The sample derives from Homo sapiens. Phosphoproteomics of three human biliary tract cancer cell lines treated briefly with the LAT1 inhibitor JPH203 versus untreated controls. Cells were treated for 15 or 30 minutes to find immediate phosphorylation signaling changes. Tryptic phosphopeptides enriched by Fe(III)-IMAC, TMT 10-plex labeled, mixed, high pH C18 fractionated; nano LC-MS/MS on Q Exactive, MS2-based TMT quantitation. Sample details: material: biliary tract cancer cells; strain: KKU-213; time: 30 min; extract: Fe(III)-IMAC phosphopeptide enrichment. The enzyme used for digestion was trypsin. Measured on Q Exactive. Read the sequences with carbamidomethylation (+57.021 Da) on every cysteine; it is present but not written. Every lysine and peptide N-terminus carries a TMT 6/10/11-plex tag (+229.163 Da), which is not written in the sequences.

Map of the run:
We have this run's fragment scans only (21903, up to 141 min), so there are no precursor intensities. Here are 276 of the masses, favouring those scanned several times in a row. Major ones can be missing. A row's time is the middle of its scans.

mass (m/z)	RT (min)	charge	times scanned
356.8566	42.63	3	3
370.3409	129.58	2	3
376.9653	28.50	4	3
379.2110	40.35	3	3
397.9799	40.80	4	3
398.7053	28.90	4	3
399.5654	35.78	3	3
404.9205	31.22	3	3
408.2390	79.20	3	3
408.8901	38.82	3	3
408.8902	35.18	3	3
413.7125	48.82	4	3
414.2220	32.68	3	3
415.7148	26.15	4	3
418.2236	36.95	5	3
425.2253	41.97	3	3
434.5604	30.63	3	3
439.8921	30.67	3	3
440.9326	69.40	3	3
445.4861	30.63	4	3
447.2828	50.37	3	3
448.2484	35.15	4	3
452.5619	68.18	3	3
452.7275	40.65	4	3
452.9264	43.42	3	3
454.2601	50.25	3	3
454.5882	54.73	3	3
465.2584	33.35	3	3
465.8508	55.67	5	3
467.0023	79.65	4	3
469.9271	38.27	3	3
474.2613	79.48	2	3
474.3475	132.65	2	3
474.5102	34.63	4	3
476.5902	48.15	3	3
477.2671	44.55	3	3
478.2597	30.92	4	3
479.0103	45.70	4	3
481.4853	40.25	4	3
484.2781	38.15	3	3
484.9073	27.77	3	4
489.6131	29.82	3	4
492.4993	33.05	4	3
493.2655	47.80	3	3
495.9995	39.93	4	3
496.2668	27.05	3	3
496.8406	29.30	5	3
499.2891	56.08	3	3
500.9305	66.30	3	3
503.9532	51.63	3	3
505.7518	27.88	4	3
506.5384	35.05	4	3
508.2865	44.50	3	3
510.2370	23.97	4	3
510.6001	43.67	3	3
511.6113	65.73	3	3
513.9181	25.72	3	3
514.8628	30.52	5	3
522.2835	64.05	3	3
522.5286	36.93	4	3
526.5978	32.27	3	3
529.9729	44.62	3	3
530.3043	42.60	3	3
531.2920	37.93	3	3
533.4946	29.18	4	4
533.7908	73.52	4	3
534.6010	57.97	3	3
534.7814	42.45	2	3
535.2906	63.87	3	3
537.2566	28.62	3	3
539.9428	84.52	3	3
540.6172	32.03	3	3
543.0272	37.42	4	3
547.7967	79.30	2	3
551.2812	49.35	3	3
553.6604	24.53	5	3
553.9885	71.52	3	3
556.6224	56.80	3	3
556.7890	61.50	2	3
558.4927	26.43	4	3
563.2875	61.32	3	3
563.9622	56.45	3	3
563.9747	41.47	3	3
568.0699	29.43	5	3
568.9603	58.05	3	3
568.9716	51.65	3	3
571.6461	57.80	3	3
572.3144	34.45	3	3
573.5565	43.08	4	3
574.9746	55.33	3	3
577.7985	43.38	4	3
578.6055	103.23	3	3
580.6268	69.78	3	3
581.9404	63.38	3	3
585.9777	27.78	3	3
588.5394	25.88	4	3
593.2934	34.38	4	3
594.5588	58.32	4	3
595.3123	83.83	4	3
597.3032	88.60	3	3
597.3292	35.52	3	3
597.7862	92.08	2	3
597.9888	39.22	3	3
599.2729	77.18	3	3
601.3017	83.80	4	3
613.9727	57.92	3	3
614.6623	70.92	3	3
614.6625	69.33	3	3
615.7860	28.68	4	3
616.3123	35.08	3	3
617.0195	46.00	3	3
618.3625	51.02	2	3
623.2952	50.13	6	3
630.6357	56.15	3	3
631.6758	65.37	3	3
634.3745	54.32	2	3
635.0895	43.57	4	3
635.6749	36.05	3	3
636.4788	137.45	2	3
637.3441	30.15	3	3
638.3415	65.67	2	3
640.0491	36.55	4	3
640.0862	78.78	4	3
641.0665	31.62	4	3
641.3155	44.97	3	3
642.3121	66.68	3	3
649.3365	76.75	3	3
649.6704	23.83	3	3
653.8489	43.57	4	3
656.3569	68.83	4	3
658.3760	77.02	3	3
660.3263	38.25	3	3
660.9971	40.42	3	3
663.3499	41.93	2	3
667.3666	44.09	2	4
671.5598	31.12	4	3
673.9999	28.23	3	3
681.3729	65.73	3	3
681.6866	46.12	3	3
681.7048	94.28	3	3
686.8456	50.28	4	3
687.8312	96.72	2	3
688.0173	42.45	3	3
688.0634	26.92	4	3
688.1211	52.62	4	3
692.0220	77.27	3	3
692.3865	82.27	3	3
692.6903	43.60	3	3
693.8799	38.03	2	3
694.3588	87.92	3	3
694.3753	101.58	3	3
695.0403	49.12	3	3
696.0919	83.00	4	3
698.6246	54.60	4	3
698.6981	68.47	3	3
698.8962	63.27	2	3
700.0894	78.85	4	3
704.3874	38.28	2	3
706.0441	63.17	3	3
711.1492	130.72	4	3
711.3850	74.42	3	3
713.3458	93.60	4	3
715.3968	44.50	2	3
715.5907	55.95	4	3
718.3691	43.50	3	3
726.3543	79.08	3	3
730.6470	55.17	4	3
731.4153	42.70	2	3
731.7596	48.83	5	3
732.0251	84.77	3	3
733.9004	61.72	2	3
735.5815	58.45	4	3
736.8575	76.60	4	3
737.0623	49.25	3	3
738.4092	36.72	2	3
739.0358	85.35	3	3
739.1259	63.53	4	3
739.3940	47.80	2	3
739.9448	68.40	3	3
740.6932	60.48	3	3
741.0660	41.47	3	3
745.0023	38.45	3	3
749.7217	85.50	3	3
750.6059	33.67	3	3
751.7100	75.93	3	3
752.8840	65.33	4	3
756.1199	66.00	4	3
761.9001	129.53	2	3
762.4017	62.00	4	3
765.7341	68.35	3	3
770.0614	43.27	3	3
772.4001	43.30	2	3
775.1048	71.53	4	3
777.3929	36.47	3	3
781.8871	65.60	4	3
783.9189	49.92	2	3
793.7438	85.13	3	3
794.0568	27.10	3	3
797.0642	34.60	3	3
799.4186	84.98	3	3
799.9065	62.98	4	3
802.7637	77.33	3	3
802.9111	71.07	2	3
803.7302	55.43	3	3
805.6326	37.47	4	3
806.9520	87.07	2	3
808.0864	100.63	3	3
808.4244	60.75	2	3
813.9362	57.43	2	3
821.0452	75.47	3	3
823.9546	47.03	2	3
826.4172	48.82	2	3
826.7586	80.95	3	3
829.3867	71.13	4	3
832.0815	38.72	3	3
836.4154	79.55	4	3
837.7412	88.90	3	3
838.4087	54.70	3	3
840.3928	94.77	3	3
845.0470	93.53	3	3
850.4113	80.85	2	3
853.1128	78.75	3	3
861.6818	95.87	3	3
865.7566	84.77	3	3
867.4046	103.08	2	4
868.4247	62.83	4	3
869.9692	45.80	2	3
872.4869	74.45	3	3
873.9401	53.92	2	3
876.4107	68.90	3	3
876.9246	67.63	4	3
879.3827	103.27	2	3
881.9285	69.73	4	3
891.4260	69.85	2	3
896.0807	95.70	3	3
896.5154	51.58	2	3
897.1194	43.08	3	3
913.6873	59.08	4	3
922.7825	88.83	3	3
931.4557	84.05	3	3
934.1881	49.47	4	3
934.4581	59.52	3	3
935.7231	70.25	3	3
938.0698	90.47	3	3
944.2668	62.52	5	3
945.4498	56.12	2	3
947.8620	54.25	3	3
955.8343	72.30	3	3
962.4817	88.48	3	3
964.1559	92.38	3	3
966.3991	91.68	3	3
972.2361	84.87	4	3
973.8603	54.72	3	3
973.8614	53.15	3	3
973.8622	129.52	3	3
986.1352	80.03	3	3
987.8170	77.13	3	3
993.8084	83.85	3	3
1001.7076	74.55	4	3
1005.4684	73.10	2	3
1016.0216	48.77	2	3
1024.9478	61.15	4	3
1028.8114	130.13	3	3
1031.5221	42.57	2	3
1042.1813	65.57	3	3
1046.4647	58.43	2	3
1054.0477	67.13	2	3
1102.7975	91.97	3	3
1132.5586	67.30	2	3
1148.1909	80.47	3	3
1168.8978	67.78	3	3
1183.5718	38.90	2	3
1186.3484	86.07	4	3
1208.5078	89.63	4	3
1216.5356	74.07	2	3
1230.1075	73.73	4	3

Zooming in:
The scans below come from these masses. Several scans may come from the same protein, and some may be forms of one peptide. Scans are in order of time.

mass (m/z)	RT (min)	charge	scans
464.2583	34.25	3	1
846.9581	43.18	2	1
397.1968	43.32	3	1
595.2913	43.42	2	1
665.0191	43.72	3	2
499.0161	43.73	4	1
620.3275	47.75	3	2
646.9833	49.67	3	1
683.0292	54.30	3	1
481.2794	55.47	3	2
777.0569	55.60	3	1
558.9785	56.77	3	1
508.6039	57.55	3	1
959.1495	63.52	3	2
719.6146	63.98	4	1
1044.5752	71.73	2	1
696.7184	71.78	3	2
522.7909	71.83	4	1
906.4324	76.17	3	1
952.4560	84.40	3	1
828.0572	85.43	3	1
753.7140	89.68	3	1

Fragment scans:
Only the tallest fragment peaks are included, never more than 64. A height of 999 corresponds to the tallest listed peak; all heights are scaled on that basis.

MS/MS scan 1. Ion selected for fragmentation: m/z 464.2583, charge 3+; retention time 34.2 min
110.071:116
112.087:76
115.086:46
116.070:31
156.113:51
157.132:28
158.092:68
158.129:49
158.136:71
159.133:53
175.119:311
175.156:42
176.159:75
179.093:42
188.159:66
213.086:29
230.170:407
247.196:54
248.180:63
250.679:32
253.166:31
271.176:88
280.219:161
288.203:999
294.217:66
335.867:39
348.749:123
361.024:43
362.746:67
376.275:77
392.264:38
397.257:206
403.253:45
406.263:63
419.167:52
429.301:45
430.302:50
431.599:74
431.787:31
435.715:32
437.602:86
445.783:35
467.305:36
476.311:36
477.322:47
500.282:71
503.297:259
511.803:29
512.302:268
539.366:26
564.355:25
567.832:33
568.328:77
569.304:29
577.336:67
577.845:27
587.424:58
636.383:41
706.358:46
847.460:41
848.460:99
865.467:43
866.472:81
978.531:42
Assigned peaks: y1 = 175.119 | y2 = 288.203 | y4 = 500.282 | b1 = 587.424 | b1(2+) = 294.217 | b2(2+) = 362.746 | y1-NH3 = 158.092 | y2-NH3 = 271.176 | y5-H3PO4 = 569.304 | y6-H3PO4 = 706.358 | b3-H3PO4(2+) = 397.257 | b4-H3PO4(2+) = 445.783 | b5-H3PO4(2+) = 503.297 | prec-H3PO4(3+) = 431.599 | internal PD = 213.086 | immonium H = 110.071 | immonium R-NH3 = 112.087 | cleaved tag = 230.170
Peptide: KHS[+79.9663]PDLR
Posterior probability: 0.99
From: MAX gene-associated protein (MGA, Q8IWI9)

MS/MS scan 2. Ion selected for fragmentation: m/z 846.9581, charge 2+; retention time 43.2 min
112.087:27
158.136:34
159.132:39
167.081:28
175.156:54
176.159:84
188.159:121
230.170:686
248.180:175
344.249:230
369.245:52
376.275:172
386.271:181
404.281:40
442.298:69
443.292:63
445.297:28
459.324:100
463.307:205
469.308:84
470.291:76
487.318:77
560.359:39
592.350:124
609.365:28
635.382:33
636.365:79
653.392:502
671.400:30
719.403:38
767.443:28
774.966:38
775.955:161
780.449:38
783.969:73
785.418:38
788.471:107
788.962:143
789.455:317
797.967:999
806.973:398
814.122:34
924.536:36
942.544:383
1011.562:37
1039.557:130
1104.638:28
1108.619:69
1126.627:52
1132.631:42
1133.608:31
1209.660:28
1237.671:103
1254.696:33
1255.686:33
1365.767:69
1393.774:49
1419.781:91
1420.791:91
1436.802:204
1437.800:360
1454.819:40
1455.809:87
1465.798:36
Assigned peaks: y1 = 376.275 | y2 = 463.307 | y3 = 592.350 | y5 = 788.471 | y7 = 942.544 | b1 = 386.271 | b2 = 487.318 | y2-H2O = 445.297 | y7-H2O = 924.536 | y8-H3PO4 = 1011.562 | y9-H3PO4 = 1108.619 | y10-H3PO4 = 1209.660 | b2-H2O = 469.308 | b2-NH3 = 470.291 | b4-H3PO4 = 653.392 | b9-H3PO4 = 1132.631 | a2 = 459.324 | prec-H3PO4(2+) = 797.967 | immonium R-NH3 = 112.087 | cleaved tag = 230.170
Peptide: RTPS[+79.9663]PGPVESK
Posterior probability: 0.99
From: Protein FAM83B (FAM83B, Q5T0W9)

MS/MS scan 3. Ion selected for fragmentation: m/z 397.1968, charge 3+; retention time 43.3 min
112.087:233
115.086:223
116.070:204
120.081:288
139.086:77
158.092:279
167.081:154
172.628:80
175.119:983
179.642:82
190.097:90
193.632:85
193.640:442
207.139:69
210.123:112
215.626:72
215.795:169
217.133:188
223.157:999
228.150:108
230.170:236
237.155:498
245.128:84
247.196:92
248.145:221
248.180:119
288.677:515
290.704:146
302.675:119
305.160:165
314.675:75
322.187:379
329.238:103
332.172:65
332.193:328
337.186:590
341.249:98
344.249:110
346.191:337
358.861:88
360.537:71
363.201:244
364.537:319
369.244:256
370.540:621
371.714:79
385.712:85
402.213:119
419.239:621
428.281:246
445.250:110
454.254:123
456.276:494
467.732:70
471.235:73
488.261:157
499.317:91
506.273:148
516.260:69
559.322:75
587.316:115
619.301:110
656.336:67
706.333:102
Assigned peaks: y1 = 175.119 | y2 = 322.187 | y3 = 419.239 | y3(2+) = 210.123 | b1(2+) = 193.640 | b2(2+) = 237.155 | b3(2+) = 302.675 | y1-NH3 = 158.092 | y2-NH3 = 305.160 | y3-NH3 = 402.213 | y4-H3PO4 = 488.261 | y5-H3PO4 = 619.301 | y6-H3PO4 = 706.333 | b2-NH3 = 456.276 | b2-H2O(2+) = 228.150 | b3-NH3 = 587.316 | b4-H3PO4(2+) = 337.186 | b5-H3PO4(2+) = 385.712 | prec-H3PO4(3+) = 364.537 | internal PF-CO = 217.133 | internal PF = 245.128 | immonium R-NH3 = 112.087 | immonium F = 120.081 | cleaved tag = 230.170
Peptide: RSMS[+79.9663]PFR
Posterior probability: 0.99
From: Membrane-associated tyrosine- and threonine-specific cdc2-inhibitory kinase (PKMYT1, Q99640)

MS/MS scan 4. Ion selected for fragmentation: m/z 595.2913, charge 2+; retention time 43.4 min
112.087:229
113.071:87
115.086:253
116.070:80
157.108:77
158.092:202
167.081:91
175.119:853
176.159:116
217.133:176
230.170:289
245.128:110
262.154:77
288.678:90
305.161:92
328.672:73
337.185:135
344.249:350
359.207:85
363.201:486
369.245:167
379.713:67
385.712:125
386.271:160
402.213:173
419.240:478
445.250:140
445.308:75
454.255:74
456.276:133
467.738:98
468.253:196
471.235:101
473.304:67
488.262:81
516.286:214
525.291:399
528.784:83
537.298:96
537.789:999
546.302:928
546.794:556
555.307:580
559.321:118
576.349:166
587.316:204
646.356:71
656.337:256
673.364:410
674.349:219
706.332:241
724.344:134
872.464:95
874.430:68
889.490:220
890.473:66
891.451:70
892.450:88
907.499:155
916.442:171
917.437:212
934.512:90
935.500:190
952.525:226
Assigned peaks: y1 = 175.119 | y3 = 419.240 | b1 = 386.271 | b2 = 473.304 | y1-H2O = 157.108 | y1-NH3 = 158.092 | y2-NH3 = 305.161 | y3-NH3 = 402.213 | y4-H3PO4 = 488.262 | y6-H3PO4 = 706.332 | b2-NH3 = 456.276 | b3-NH3 = 587.316 | b4-H3PO4 = 673.364 | b4-H3PO4(2+) = 337.185 | b5-H3PO4(2+) = 385.712 | a2 = 445.308 | a3 = 576.349 | prec-H3PO4(2+) = 546.302 | immonium R-NH3 = 112.087 | cleaved tag = 230.170
Peptide: RSMS[+79.9663]PFR
Posterior probability: 0.99
From: Membrane-associated tyrosine- and threonine-specific cdc2-inhibitory kinase (PKMYT1, Q99640)

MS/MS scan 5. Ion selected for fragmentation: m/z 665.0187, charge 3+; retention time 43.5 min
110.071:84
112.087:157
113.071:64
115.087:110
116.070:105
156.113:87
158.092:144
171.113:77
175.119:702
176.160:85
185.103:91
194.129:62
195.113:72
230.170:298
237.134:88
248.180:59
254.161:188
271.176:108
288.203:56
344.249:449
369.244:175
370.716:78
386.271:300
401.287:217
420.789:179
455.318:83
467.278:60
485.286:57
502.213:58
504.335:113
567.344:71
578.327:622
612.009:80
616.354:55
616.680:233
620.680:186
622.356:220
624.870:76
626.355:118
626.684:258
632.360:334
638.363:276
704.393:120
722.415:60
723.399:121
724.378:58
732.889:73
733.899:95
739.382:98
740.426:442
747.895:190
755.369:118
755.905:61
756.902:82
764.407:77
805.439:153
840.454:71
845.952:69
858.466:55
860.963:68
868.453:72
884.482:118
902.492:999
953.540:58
Assigned peaks: y1 = 175.119 | y2 = 288.203 | y3 = 401.287 | y6 = 704.393 | y7 = 805.439 | y8 = 902.492 | y10(2+) = 578.327 | b1 = 386.271 | y1-NH3 = 158.092 | y2-NH3 = 271.176 | y8-H2O = 884.482 | b3-NH3 = 567.344 | b5-H3PO4 = 740.426 | b5-H3PO4(2+) = 370.716 | b12-H3PO4(2+) = 747.895 | prec-H3PO4(3+) = 632.360 | internal PR = 254.161 | internal PTSSE = 502.213 | immonium R-NH3 = 112.087 | cleaved tag = 230.170
Peptide: RPTSS[+79.9663]PRPTSSELLR
Posterior probability: 0.95
From: Protein FAM83B (FAM83B, Q5T0W9)

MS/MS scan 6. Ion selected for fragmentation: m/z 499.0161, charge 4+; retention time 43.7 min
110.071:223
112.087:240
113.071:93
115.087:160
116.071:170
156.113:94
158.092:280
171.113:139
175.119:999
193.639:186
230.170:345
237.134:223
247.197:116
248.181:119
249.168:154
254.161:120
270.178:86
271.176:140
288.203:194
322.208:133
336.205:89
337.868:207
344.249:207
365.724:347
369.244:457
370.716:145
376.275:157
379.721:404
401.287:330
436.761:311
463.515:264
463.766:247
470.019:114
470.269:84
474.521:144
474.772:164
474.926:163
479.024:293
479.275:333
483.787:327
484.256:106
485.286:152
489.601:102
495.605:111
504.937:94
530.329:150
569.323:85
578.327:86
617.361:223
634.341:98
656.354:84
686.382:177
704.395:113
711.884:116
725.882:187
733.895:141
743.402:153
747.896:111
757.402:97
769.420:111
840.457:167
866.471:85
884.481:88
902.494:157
Same neutral mass as scan 5, at another charge and at about the same time. The peaks in common include scan 5's y1, y2, y3, y6, y8 and y10(2+).
Assigned peaks: y1 = 175.119 | y2 = 288.203 | y3 = 401.287 | y4 = 530.329 | y5 = 617.361 | y6 = 704.395 | y8 = 902.494 | y10(2+) = 578.327 | b1(2+) = 193.639 | b4(2+) = 336.205 | y1-NH3 = 158.092 | y2-NH3 = 271.176 | y6-H2O = 686.382 | y8-H2O = 884.481 | y10-H2O(2+) = 569.323 | y12-H3PO4(2+) = 656.354 | b5-H3PO4(2+) = 370.716 | b12-H3PO4(2+) = 747.896 | prec-H3PO4(4+) = 474.521 | immonium R-NH3 = 112.087 | cleaved tag = 230.170 | prec-H3PO4(4+) M+1 = 474.772
Peptide: RPTSS[+79.9663]PRPTSSELLR
Posterior probability: 0.95
From: Protein FAM83B (FAM83B, Q5T0W9)

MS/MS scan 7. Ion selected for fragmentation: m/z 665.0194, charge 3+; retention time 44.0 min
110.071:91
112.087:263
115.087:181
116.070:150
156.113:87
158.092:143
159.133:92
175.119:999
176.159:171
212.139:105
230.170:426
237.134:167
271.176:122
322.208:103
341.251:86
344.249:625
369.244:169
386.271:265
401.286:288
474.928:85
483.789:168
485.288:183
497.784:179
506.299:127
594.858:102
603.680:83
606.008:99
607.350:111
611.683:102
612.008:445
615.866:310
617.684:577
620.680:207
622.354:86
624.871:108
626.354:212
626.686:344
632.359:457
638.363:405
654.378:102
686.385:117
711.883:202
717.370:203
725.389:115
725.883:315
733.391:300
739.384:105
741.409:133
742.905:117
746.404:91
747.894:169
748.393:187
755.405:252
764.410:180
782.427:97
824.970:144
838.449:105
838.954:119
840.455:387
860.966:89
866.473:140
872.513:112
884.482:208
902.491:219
Assigned peaks: y1 = 175.119 | y3 = 401.286 | b1 = 386.271 | b7(2+) = 506.299 | y1-NH3 = 158.092 | y2-NH3 = 271.176 | y6-H3PO4 = 686.385 | y8-H3PO4 = 884.482 | y14-H3PO4(2+) = 755.405 | b4-NH3 = 654.378 | b5-NH3 = 741.409 | b6-NH3 = 838.449 | b7-NH3(2+) = 497.784 | b12-H3PO4(2+) = 747.894 | b14-H3PO4(2+) = 860.966 | prec-H3PO4(3+) = 632.359 | immonium R-NH3 = 112.087 | cleaved tag = 230.170 | b12-H3PO4(2+) M+1 = 748.393
Peptide: RPTSSPRPTSS[+79.9663]ELLR
Posterior probability: 0.35
Other possibilities: RPTSSPRPTS[+79.9663]SELLR 0.35; RPTSSPRPT[+79.9663]SSELLR 0.10; RPTSS[+79.9663]PRPTSSELLR 0.10
From: Protein FAM83B (FAM83B, Q5T0W9)

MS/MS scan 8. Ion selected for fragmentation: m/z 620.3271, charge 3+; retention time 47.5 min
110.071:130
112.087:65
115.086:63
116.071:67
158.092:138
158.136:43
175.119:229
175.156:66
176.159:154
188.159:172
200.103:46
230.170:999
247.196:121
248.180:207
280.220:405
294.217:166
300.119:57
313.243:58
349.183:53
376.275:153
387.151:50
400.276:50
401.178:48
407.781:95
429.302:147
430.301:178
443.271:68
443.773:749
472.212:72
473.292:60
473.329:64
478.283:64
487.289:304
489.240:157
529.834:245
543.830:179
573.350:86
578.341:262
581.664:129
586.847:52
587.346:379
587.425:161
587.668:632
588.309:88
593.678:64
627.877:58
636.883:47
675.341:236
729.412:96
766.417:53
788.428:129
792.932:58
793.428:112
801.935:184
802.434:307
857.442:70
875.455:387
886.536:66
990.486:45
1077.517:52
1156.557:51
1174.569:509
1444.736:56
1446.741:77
Assigned peaks: y1 = 175.119 | y3 = 349.183 | b1 = 587.425 | b1(2+) = 294.217 | b4 = 886.536 | b4(2+) = 443.773 | b5(2+) = 487.289 | b6(2+) = 543.830 | b7(2+) = 587.346 | b8(2+) = 636.883 | y1-NH3 = 158.092 | y5-H3PO4 = 489.240 | y6-H3PO4 = 588.309 | y7-H3PO4 = 675.341 | y8-H3PO4 = 788.428 | y9-H3PO4 = 875.455 | y10-H3PO4 = 990.486 | y11-H3PO4 = 1077.517 | y12-H3PO4 = 1174.569 | b5-H2O(2+) = 478.283 | b7-H2O(2+) = 578.341 | b8-H2O(2+) = 627.877 | prec-H3PO4(3+) = 587.668 | internal PSD = 300.119 | internal PSDS = 387.151 | immonium R-NH3 = 112.087 | cleaved tag = 230.170
Peptide: KPSDSLSVAS[+79.9663]SSR
Posterior probability: 0.85
Other possibilities: KPSDSLSVASSS[+79.9663]R 0.05
From: Protein FAM83B (FAM83B, Q5T0W9)

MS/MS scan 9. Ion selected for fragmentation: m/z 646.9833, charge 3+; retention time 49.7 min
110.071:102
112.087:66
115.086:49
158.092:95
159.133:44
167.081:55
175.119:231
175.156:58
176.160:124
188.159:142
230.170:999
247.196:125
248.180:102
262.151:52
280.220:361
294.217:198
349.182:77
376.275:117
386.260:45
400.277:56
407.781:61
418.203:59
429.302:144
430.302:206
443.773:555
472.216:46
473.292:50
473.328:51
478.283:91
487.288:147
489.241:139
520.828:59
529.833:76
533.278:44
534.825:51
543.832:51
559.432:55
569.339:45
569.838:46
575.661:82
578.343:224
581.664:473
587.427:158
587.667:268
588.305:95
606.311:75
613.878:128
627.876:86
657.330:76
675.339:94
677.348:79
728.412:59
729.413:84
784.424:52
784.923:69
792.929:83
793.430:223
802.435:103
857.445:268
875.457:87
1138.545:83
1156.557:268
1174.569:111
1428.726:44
Compared with scan 8, the neutral mass is about 79.97 Da heavier. Shared peaks include scan 8's b1, b1(2+), b4(2+), y1 and y3.
Assigned peaks: y1 = 175.119 | y2 = 262.151 | y3 = 349.182 | b1 = 587.427 | b1(2+) = 294.217 | b3(2+) = 386.260 | b4(2+) = 443.773 | y1-NH3 = 158.092 | y4-H3PO4 = 418.203 | y5-H3PO4 = 489.241 | y6-H3PO4 = 588.305 | y7-H3PO4 = 675.339 | b5-H3PO4(2+) = 478.283 | b6-H3PO4(2+) = 534.825 | b7-H3PO4(2+) = 578.343 | b8-H3PO4(2+) = 627.876 | a1 = 559.432 | immonium R-NH3 = 112.087 | cleaved tag = 230.170
Peptide: KPSDS[+79.9663]LSVAS[+79.9663]SSR
Posterior probability: 0.75
Other possibilities: KPSDSLS[+79.9663]VAS[+79.9663]SSR 0.10; KPSDS[+79.9663]LSVASS[+79.9663]SR 0.05
From: Protein FAM83B (FAM83B, Q5T0W9)

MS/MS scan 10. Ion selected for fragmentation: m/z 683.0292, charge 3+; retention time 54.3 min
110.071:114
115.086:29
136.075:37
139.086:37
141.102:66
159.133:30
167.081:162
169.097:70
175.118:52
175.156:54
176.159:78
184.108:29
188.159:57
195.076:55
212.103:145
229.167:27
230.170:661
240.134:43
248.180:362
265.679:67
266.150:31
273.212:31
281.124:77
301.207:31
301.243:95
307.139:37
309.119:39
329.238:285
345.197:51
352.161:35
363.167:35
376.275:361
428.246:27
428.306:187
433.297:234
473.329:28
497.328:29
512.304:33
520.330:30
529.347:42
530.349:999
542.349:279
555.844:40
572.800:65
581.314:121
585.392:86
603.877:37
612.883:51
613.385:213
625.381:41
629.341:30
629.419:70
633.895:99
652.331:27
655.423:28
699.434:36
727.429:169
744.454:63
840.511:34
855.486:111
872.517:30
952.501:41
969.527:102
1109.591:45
Assigned peaks: y1 = 376.275 | y2 = 433.297 | y3 = 530.349 | y3(2+) = 265.679 | y4 = 629.419 | y6 = 840.511 | b1 = 329.238 | b2 = 428.306 | b3 = 542.349 | b4 = 613.385 | b5 = 727.429 | b6 = 855.486 | b7 = 969.527 | b7-NH3 = 952.501 | b9-H3PO4 = 1109.591 | a1 = 301.243 | a4 = 585.392 | a5 = 699.434 | internal PN-CO = 184.108 | internal PN = 212.103 | cleaved tag = 230.170
Peptide: VVNANQNAS[+79.9663]PNVPGK
Posterior probability: 0.99
From: MAX gene-associated protein (MGA, Q8IWI9)

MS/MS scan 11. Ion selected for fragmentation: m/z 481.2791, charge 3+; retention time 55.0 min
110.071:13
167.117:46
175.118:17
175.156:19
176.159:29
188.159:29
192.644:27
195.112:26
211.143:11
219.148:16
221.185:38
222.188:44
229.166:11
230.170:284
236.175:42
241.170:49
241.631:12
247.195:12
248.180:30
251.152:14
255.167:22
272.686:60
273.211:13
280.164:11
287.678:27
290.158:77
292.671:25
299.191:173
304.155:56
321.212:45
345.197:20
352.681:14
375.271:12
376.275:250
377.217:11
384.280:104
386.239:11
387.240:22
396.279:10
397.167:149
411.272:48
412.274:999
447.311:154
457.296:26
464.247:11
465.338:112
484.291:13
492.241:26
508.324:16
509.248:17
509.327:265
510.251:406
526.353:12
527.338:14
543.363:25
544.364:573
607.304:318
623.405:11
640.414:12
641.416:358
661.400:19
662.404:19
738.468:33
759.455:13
Assigned peaks: y1 = 376.275 | y2 = 447.311 | y3 = 544.364 | y3(2+) = 272.686 | y4 = 641.416 | y4(2+) = 321.212 | y5 = 738.468 | b1 = 397.167 | b2 = 510.251 | b3 = 607.304 | y3-H2O = 526.353 | y3-NH3 = 527.338 | y4-H2O = 623.405 | b2-H3PO4 = 412.274 | b2-H2O = 492.241 | b3-H3PO4 = 509.327 | internal PP-CO = 167.117 | internal PP = 195.112 | internal LP = 211.143 | cleaved tag = 230.170
Peptide: S[+79.9663]LPPPPPAK
Posterior probability: 0.99
From: Membrane-associated tyrosine- and threonine-specific cdc2-inhibitory kinase (PKMYT1, Q99640)

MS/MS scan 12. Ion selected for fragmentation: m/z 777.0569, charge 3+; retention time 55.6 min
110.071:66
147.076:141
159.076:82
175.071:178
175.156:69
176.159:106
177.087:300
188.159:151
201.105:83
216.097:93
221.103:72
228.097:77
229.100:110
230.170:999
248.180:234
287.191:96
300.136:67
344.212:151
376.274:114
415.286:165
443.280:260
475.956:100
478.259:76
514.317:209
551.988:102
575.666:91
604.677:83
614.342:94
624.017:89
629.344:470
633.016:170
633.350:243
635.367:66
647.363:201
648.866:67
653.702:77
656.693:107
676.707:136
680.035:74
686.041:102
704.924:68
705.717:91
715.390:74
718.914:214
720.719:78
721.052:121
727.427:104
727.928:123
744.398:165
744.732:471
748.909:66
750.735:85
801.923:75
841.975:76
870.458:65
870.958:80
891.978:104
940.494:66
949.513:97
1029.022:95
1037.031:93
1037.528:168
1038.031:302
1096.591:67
Assigned peaks: y2 = 177.087 | b1 = 287.191 | b2 = 344.212 | b3 = 443.280 | b4 = 514.317 | b5 = 629.344 | y2-H2O = 159.076 | y14-H3PO4(2+) = 801.923 | b9-H3PO4 = 1096.591 | b10-H3PO4(2+) = 727.427 | a3 = 415.286 | prec-H3PO4(3+) = 744.398 | internal ASG = 216.097 | internal PMA = 300.136 | cleaved tag = 230.170 | b10-H3PO4(2+) M+1 = 727.928
Peptide: GGVADS[+79.9663]RELKPMASGASSA
Posterior probability: 0.80
Other possibilities: GGVADSRELKPMAS[+79.9663]GASSA 0.05
From: Choline transporter-like protein 1 (SLC44A1, Q8WWI5)

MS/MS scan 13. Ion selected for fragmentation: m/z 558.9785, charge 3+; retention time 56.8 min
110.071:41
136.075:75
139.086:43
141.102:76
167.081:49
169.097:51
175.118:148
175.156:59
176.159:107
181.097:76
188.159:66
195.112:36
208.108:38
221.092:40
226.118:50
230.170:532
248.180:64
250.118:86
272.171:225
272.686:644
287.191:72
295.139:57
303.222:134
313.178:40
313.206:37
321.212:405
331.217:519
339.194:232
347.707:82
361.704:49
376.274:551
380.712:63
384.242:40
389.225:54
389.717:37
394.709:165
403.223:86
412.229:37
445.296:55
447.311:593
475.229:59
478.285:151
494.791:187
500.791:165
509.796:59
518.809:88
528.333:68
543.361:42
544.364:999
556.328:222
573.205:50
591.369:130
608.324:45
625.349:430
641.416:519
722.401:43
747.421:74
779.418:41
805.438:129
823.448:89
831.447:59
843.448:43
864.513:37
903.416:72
Assigned peaks: y1 = 376.274 | y2 = 447.311 | y3 = 544.364 | y3(2+) = 272.686 | y4 = 641.416 | y4(2+) = 321.212 | b1 = 331.217 | b3 = 556.328 | b4-H3PO4 = 625.349 | b5-H3PO4 = 722.401 | b6-H3PO4 = 823.448 | b6-H2O = 903.416 | a1 = 303.222 | a3 = 528.333 | internal PA-CO = 141.102 | internal PA = 169.097 | internal PP = 195.112 | internal PQ = 226.118 | cleaved tag = 230.170
Peptide: TPQS[+79.9663]PTLPPAK
Posterior probability: 0.99
From: Coxsackievirus and adenovirus receptor (CXADR, P78310)

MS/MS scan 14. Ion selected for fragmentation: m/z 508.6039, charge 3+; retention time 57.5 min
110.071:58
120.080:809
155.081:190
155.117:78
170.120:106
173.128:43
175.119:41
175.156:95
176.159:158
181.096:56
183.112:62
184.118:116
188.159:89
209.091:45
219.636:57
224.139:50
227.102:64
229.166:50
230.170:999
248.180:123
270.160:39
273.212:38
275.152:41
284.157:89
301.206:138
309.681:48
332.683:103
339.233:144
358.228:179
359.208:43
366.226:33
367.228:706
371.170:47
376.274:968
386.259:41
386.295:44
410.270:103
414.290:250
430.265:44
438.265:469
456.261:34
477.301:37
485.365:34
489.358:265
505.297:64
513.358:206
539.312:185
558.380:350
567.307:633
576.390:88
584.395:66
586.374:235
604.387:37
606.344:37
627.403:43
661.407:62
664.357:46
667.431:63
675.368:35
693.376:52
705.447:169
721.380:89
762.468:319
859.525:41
Assigned peaks: y1 = 376.274 | y2 = 489.358 | b1 = 367.228 | b1(2+) = 184.118 | b2 = 438.265 | b2(2+) = 219.636 | b3 = 567.307 | b3(2+) = 284.157 | b4 = 664.357 | b4(2+) = 332.683 | b5 = 721.380 | y3-H3PO4 = 558.380 | y4-H3PO4 = 705.447 | y5-H3PO4 = 762.468 | y6-H3PO4 = 859.525 | y6-H3PO4(2+) = 430.265 | b3-H2O(2+) = 275.152 | a1 = 339.233 | a2 = 410.270 | a3 = 539.312 | internal PG = 155.081 | internal EP-H2O = 209.091 | internal EP = 227.102 | immonium H = 110.071 | immonium F = 120.080 | cleaved tag = 230.170
Peptide: HAEPGFS[+79.9663]LK
Posterior probability: 0.99
From: Membrane-associated tyrosine- and threonine-specific cdc2-inhibitory kinase (PKMYT1, Q99640)

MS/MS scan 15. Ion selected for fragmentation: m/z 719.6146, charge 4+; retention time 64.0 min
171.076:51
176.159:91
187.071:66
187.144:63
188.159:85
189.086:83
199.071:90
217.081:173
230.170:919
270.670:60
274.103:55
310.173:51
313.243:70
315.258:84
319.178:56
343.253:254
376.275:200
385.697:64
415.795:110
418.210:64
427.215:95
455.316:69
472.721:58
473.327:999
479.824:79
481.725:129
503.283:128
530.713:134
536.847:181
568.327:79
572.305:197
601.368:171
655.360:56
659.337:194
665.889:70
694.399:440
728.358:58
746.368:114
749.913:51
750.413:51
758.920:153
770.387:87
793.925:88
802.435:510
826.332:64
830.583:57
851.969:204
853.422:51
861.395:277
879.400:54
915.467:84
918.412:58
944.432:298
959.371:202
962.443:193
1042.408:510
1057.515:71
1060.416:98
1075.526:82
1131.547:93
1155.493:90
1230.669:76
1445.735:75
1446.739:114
Assigned peaks: y1 = 376.275 | y2 = 473.327 | y3 = 830.583 | y3(2+) = 415.795 | y4(2+) = 479.824 | y5(2+) = 536.847 | y6(2+) = 601.368 | y7(2+) = 665.889 | y8(2+) = 694.399 | y9(2+) = 758.920 | y10(2+) = 802.435 | y11(2+) = 851.969 | b1 = 343.253 | b2 = 503.283 | b6 = 959.371 | b7 = 1060.416 | y2-H2O = 455.316 | y9-H2O(2+) = 749.913 | y9-NH3(2+) = 750.413 | y10-NH3(2+) = 793.925 | b3-H3PO4 = 572.305 | b4-H3PO4 = 659.337 | b5-H3PO4 = 746.368 | b5-H2O = 826.332 | b6-H3PO4 = 861.395 | b7-H3PO4 = 962.443 | b7-H2O = 1042.408 | b8-H3PO4 = 1075.526 | b8-H2O = 1155.493 | a1 = 315.258 | internal EG = 187.071 | internal DT-CO = 189.086 | internal DT-H2O = 199.071 | internal DT = 217.081 | internal SEG = 274.103 | cleaved tag = 230.170
Peptide: LCS[+79.9663]SSDTLVSEGEENQKPK
Posterior probability: 0.85
Other possibilities: LCSS[+79.9663]SDTLVSEGEENQKPK 0.10
From: Protein FAM83B (FAM83B, Q5T0W9)

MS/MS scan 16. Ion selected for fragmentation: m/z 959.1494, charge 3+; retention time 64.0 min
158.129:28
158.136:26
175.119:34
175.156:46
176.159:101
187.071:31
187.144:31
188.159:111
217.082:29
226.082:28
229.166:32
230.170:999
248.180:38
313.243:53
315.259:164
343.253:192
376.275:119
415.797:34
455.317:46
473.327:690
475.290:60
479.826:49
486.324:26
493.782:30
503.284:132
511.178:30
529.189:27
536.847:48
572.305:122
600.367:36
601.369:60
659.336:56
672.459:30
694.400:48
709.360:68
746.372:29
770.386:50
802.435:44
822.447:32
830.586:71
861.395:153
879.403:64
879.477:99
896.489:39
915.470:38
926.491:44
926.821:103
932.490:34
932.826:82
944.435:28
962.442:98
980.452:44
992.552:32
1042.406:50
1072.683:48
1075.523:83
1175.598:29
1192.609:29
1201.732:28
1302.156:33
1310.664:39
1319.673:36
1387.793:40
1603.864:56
Same neutral mass as scan 15, in a different charge state and at about the same time. Shared peaks include that scan's y2, y3, y3(2+), y4(2+), y5(2+), y6(2+), y8(2+) and y10(2+).
Assigned peaks: y1 = 376.275 | y2 = 473.327 | y3 = 830.586 | y3(2+) = 415.797 | y4(2+) = 479.826 | y5 = 1072.683 | y5(2+) = 536.847 | y6 = 1201.732 | y6(2+) = 601.369 | y8 = 1387.793 | y8(2+) = 694.400 | y10 = 1603.864 | y10(2+) = 802.435 | b1 = 343.253 | b2 = 503.284 | y2-H2O = 455.317 | b3-H3PO4 = 572.305 | b4-H3PO4 = 659.336 | b5-H3PO4 = 746.372 | b6-H3PO4 = 861.395 | b7-H3PO4 = 962.442 | b7-H2O = 1042.406 | b8-H3PO4 = 1075.523 | a1 = 315.259 | a2 = 475.290 | prec-H3PO4(3+) = 926.491 | internal EG = 187.071 | internal DT = 217.082 | internal QK = 486.324 | internal NQK = 600.367 | cleaved tag = 230.170 | prec-H3PO4(3+) M+1 = 926.821
Peptide: LCS[+79.9663]SSDTLVSEGEENQKPK
Posterior probability: 0.70
Other possibilities: LCSS[+79.9663]SDTLVSEGEENQKPK 0.10; LCSSSDT[+79.9663]LVSEGEENQKPK 0.10; LCSSS[+79.9663]DTLVSEGEENQKPK 0.05
From: Protein FAM83B (FAM83B, Q5T0W9)

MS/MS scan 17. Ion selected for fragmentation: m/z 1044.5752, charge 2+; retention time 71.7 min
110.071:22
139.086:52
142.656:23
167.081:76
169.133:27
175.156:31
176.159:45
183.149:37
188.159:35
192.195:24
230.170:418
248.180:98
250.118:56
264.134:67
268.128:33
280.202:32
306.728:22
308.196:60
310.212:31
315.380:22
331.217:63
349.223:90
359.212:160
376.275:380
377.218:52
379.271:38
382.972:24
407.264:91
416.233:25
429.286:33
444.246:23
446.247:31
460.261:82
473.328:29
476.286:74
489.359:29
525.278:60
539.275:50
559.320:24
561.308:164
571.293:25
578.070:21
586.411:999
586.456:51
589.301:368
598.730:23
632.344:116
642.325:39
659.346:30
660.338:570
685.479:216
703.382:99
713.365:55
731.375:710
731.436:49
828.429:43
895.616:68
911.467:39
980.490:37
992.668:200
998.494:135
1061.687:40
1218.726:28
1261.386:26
Assigned peaks: y1 = 376.275 | y2 = 489.359 | y3 = 586.411 | y4 = 685.479 | y6 = 895.616 | y7 = 992.668 | b1 = 359.212 | b2 = 460.261 | b3 = 589.301 | b4 = 660.338 | b5 = 731.375 | b6 = 828.429 | y8-H3PO4 = 1061.687 | b3-H2O = 571.293 | b4-H2O = 642.325 | b5-H2O = 713.365 | b7-H2O = 911.467 | b8-H3PO4 = 998.494 | a1 = 331.217 | a3 = 561.308 | a4 = 632.344 | a5 = 703.382 | internal PPI = 308.196 | internal PIV = 310.212 | internal PPIV = 407.264 | cleaved tag = 230.170
Peptide: ETEAAPTS[+79.9663]PPIVPLK
Posterior probability: 0.95
Other possibilities: ETEAAPT[+79.9663]SPPIVPLK 0.05
From: KAT8 regulatory NSL complex subunit 1 (KANSL1, Q7Z3B3)

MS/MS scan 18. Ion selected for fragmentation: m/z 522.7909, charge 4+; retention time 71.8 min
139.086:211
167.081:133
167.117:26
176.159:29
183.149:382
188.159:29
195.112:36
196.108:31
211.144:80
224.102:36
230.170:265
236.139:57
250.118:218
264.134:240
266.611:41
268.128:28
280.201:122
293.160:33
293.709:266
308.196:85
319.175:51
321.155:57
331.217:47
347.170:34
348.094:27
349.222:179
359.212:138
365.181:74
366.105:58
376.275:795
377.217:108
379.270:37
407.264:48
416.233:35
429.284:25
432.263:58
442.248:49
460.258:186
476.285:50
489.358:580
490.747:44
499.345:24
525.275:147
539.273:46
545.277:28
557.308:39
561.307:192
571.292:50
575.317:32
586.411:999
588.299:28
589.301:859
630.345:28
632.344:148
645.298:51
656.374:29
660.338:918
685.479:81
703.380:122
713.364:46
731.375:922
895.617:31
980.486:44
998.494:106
Same neutral mass as scan 17, in a different charge state and at about the same time. Recurring here: scan 17's b3, b4, b5, y1, y2, y3, y4 and y6.
Assigned peaks: y1 = 376.275 | y2 = 489.358 | y3 = 586.411 | y3(2+) = 293.709 | y4 = 685.479 | y6 = 895.617 | b1 = 359.212 | b2 = 460.258 | b3 = 589.301 | b4 = 660.338 | b5 = 731.375 | b2-H2O = 442.248 | b3-H2O = 571.292 | b5-H2O = 713.364 | b8-H3PO4 = 998.494 | a1 = 331.217 | a2 = 432.263 | a3 = 561.307 | a4 = 632.344 | a5 = 703.380 | internal PP-CO = 167.117 | internal PI-CO = 183.149 | internal PP = 195.112 | internal PI = 211.144 | internal PPI = 308.196 | internal PTS[+79.9663]-H2O = 348.094 | internal PTS[+79.9663] = 366.105 | internal PPIV = 407.264 | cleaved tag = 230.170
Peptide: ETEAAPTS[+79.9663]PPIVPLK
Posterior probability: 0.75
Other possibilities: ETEAAPT[+79.9663]SPPIVPLK 0.25
From: KAT8 regulatory NSL complex subunit 1 (KANSL1, Q7Z3B3)

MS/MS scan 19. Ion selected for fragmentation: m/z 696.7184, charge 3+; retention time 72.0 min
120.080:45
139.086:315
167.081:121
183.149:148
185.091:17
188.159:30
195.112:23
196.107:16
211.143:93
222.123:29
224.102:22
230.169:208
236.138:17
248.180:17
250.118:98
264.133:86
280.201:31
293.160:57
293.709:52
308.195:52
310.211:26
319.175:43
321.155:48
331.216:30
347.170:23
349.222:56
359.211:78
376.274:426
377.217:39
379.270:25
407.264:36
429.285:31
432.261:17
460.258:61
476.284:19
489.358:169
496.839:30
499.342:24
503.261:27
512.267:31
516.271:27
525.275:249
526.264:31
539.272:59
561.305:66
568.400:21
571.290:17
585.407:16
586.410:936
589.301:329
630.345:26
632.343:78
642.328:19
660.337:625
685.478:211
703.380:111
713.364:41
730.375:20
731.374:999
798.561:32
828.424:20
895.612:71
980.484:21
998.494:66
The same neutral mass as scan 17, at another charge and at about the same time. Shared peaks include scan 17's b4, b5, b6, y1, y2, y3, y4 and y6.
Assigned peaks: y1 = 376.274 | y2 = 489.358 | y3 = 586.410 | y3(2+) = 293.709 | y4 = 685.478 | y5 = 798.561 | y6 = 895.612 | y7(2+) = 496.839 | b1 = 359.211 | b2 = 460.258 | b3 = 589.301 | b4 = 660.337 | b5 = 731.374 | b6 = 828.424 | y3-H2O = 568.400 | b3-H2O = 571.290 | b4-H2O = 642.328 | b5-H2O = 713.364 | b8-H3PO4 = 998.494 | a1 = 331.216 | a2 = 432.261 | a3 = 561.305 | a4 = 632.343 | a5 = 703.380 | internal PI-CO = 183.149 | internal PP = 195.112 | internal PI = 211.143 | internal PPI = 308.195 | internal PIV = 310.211 | internal PPIV = 407.264 | cleaved tag = 230.169
Peptide: ETEAAPTS[+79.9663]PPIVPLK
Posterior probability: 0.85
Other possibilities: ETEAAPT[+79.9663]SPPIVPLK 0.15
From: KAT8 regulatory NSL complex subunit 1 (KANSL1, Q7Z3B3)

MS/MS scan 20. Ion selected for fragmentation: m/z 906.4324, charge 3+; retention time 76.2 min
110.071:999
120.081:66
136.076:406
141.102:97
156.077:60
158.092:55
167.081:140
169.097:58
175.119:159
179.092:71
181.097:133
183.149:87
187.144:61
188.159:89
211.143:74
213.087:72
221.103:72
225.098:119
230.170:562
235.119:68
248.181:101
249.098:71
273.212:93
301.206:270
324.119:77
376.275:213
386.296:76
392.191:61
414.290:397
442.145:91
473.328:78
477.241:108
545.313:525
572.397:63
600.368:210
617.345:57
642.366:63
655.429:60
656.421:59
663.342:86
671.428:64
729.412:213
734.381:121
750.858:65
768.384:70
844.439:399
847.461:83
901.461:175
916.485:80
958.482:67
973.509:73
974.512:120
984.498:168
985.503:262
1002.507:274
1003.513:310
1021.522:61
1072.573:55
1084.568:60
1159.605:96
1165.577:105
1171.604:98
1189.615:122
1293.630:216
Assigned peaks: y1 = 175.119 | y4 = 477.241 | y6 = 663.342 | y7 = 734.381 | y8 = 847.461 | y10 = 1021.522 | b1 = 301.206 | b2 = 414.290 | b3 = 600.368 | b4 = 729.412 | b5 = 844.439 | b6 = 901.461 | y1-NH3 = 158.092 | y9-H2O = 916.485 | y10-H2O = 1003.513 | y12-H2O = 1189.615 | b7-H3PO4 = 984.498 | a1 = 273.212 | a2 = 386.296 | internal HS = 225.098 | immonium H = 110.071 | immonium Y = 136.076 | cleaved tag = 230.170
Peptide: ALWEN[+0.9840]GT[+79.9663]YQHSVSSLASVSSQR
Posterior probability: 0.90
From: Protein FAM83B (FAM83B, Q5T0W9)

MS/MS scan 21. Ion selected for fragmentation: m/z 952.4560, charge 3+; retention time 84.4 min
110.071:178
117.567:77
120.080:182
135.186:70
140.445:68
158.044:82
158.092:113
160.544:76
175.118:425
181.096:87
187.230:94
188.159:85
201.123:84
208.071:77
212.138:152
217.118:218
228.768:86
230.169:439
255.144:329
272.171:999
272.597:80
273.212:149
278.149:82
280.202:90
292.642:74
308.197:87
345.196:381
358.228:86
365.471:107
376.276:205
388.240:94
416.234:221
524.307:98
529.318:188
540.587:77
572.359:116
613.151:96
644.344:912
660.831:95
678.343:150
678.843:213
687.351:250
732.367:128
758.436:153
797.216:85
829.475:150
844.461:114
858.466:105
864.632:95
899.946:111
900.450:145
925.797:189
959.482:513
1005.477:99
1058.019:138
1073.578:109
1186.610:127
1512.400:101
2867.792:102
Assigned peaks: y1 = 175.118 | y2 = 272.171 | y6 = 732.367 | b1 = 345.196 | b2 = 416.234 | b3 = 529.318 | b4 = 644.344 | b6 = 844.461 | b7 = 959.482 | b9 = 1186.610 | y1-NH3 = 158.092 | y2-NH3 = 255.144 | y9-H3PO4 = 1005.477 | y12-H3PO4(2+) = 678.343 | y16-H3PO4(2+) = 899.946 | a2 = 388.240 | internal LS = 201.123 | immonium F = 120.080 | cleaved tag = 230.169 | y12-H3PO4(2+) M+1 = 678.843 | y16-H3PO4(2+) M+1 = 900.450
Peptide: DALDLSDINSEPPRGS[+79.9663]FPSFEPR
Posterior probability: 0.70
Other possibilities: DALDLSDINS[+79.9663]EPPRGSFPSFEPR 0.25
From: Membrane-associated tyrosine- and threonine-specific cdc2-inhibitory kinase (PKMYT1, Q99640)

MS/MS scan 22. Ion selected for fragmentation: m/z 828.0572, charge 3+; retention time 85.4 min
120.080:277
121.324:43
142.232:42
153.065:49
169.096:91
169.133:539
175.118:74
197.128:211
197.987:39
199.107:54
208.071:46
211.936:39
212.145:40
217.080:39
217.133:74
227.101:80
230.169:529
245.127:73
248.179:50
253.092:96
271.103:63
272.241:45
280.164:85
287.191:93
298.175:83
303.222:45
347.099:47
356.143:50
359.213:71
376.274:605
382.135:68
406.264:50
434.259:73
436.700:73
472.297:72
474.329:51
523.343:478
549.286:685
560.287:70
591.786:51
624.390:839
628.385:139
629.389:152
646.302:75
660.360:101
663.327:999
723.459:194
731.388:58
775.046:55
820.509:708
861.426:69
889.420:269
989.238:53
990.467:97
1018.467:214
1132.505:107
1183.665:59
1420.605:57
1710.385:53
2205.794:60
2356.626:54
Assigned peaks: y1 = 376.274 | y2 = 523.343 | y3 = 624.390 | y4 = 723.459 | y5 = 820.509 | b1 = 287.191 | b2 = 434.259 | b3 = 549.286 | b4 = 663.327 | b6 = 889.420 | b7 = 1018.467 | b8 = 1132.505 | y13-H3PO4(2+) = 861.426 | b4-NH3 = 646.302 | a2 = 406.264 | a7 = 990.467 | internal PV-CO = 169.133 | internal PV = 197.128 | internal PE-CO = 199.107 | internal SE = 217.080 | internal FP-CO = 217.133 | internal PE = 227.101 | internal FP = 245.127 | internal PVT-H2O = 280.164 | internal PVT = 298.175 | internal PEE = 356.143 | immonium F = 120.080 | cleaved tag = 230.169
Peptide: GFDNPEENS[+79.9663]SEFPVTFK
Posterior probability: 0.65
Other possibilities: GFDNPEENSS[+79.9663]EFPVTFK 0.30
From: MAX gene-associated protein (MGA, Q8IWI9)

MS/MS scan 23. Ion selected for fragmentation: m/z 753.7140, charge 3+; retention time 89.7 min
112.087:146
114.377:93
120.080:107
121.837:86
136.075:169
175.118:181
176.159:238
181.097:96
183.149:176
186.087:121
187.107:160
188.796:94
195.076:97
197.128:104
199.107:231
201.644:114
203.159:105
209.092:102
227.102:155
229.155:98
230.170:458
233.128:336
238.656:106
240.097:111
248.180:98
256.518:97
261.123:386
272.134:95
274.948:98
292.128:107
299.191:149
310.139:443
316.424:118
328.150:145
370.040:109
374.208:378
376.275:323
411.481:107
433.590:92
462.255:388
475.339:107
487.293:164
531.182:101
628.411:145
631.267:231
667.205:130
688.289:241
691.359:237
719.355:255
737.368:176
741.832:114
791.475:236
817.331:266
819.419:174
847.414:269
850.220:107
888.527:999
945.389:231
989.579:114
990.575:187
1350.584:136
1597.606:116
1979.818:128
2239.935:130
Assigned peaks: y1 = 175.118 | y5 = 628.411 | y6 = 791.475 | y7 = 888.527 | b3 = 631.267 | b4 = 688.289 | b5 = 817.331 | b6 = 945.389 | y2-NH3 = 272.134 | b2-H3PO4 = 462.255 | b5-H3PO4 = 719.355 | b6-H3PO4 = 847.414 | internal YAG = 292.128 | internal PET-H2O = 310.139 | internal PET = 328.150 | internal PYL = 374.208 | internal PYLL = 487.293 | immonium R-NH3 = 112.087 | immonium Y = 136.075 | cleaved tag = 230.170
Peptide: S[+79.9663]YAGEQPETVPYLLLNR
Posterior probability: 0.99
From: Protein FAM83B (FAM83B, Q5T0W9)

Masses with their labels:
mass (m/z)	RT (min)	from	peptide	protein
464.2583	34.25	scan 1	KHS[+79.9663]PDLR	MGA
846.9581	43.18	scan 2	RTPS[+79.9663]PGPVESK	FAM83B
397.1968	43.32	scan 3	RSMS[+79.9663]PFR	PKMYT1
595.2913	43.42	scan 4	RSMS[+79.9663]PFR	PKMYT1
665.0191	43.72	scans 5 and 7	RPTSS[+79.9663]PRPTSSELLR	FAM83B
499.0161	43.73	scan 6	RPTSS[+79.9663]PRPTSSELLR	FAM83B
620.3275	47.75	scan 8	KPSDSLSVAS[+79.9663]SSR (site uncertain)	FAM83B
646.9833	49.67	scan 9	KPSDS[+79.9663]LSVAS[+79.9663]SSR (site uncertain)	FAM83B
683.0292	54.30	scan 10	VVNANQNAS[+79.9663]PNVPGK	MGA
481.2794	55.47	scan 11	S[+79.9663]LPPPPPAK	PKMYT1
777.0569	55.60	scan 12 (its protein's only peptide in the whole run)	GGVADS[+79.9663]RELKPMASGASSA (site uncertain)	SLC44A1 (rests on one peptide)
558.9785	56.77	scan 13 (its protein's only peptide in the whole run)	TPQS[+79.9663]PTLPPAK	CXADR (rests on one peptide)
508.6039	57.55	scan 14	HAEPGFS[+79.9663]LK	PKMYT1
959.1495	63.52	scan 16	LCS[+79.9663]SSDTLVSEGEENQKPK (site uncertain)	FAM83B
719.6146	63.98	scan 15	LCS[+79.9663]SSDTLVSEGEENQKPK (site uncertain)	FAM83B
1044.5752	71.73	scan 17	ETEAAPTS[+79.9663]PPIVPLK (site uncertain)	KANSL1
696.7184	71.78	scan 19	ETEAAPTS[+79.9663]PPIVPLK (site uncertain)	KANSL1
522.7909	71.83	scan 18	ETEAAPTS[+79.9663]PPIVPLK (site uncertain)	KANSL1
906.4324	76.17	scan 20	ALWEN[+0.9840]GT[+79.9663]YQHSVSSLASVSSQR	FAM83B
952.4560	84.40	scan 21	DALDLSDINSEPPRGS[+79.9663]FPSFEPR (site uncertain)	PKMYT1
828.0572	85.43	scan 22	GFDNPEENS[+79.9663]SEFPVTFK (site uncertain)	MGA
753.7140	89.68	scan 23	S[+79.9663]YAGEQPETVPYLLLNR	FAM83B

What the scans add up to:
- Scans 1, 10 and 22: 3 peptides of MAX gene-associated protein (MGA, Q8IWI9). These scans cover residues 532-538, 599-613 and 2119-2135 of its 3065 residues.
- Scans 2, 5, 6, 7, 8, 9, 15, 16, 20 and 23: 6 peptides of Protein FAM83B (FAM83B, Q5T0W9). These scans cover residues 299-320, 388-404, 418-430, 800-818, 866-876 and 911-925 of its 1011 residues.
- Scans 3, 4, 11, 14 and 21: 4 peptides of Membrane-associated tyrosine- and threonine-specific cdc2-inhibitory kinase (PKMYT1, Q99640). These scans cover residues 34-42, 50-58, 140-146 and 464-486 of its 499 residues.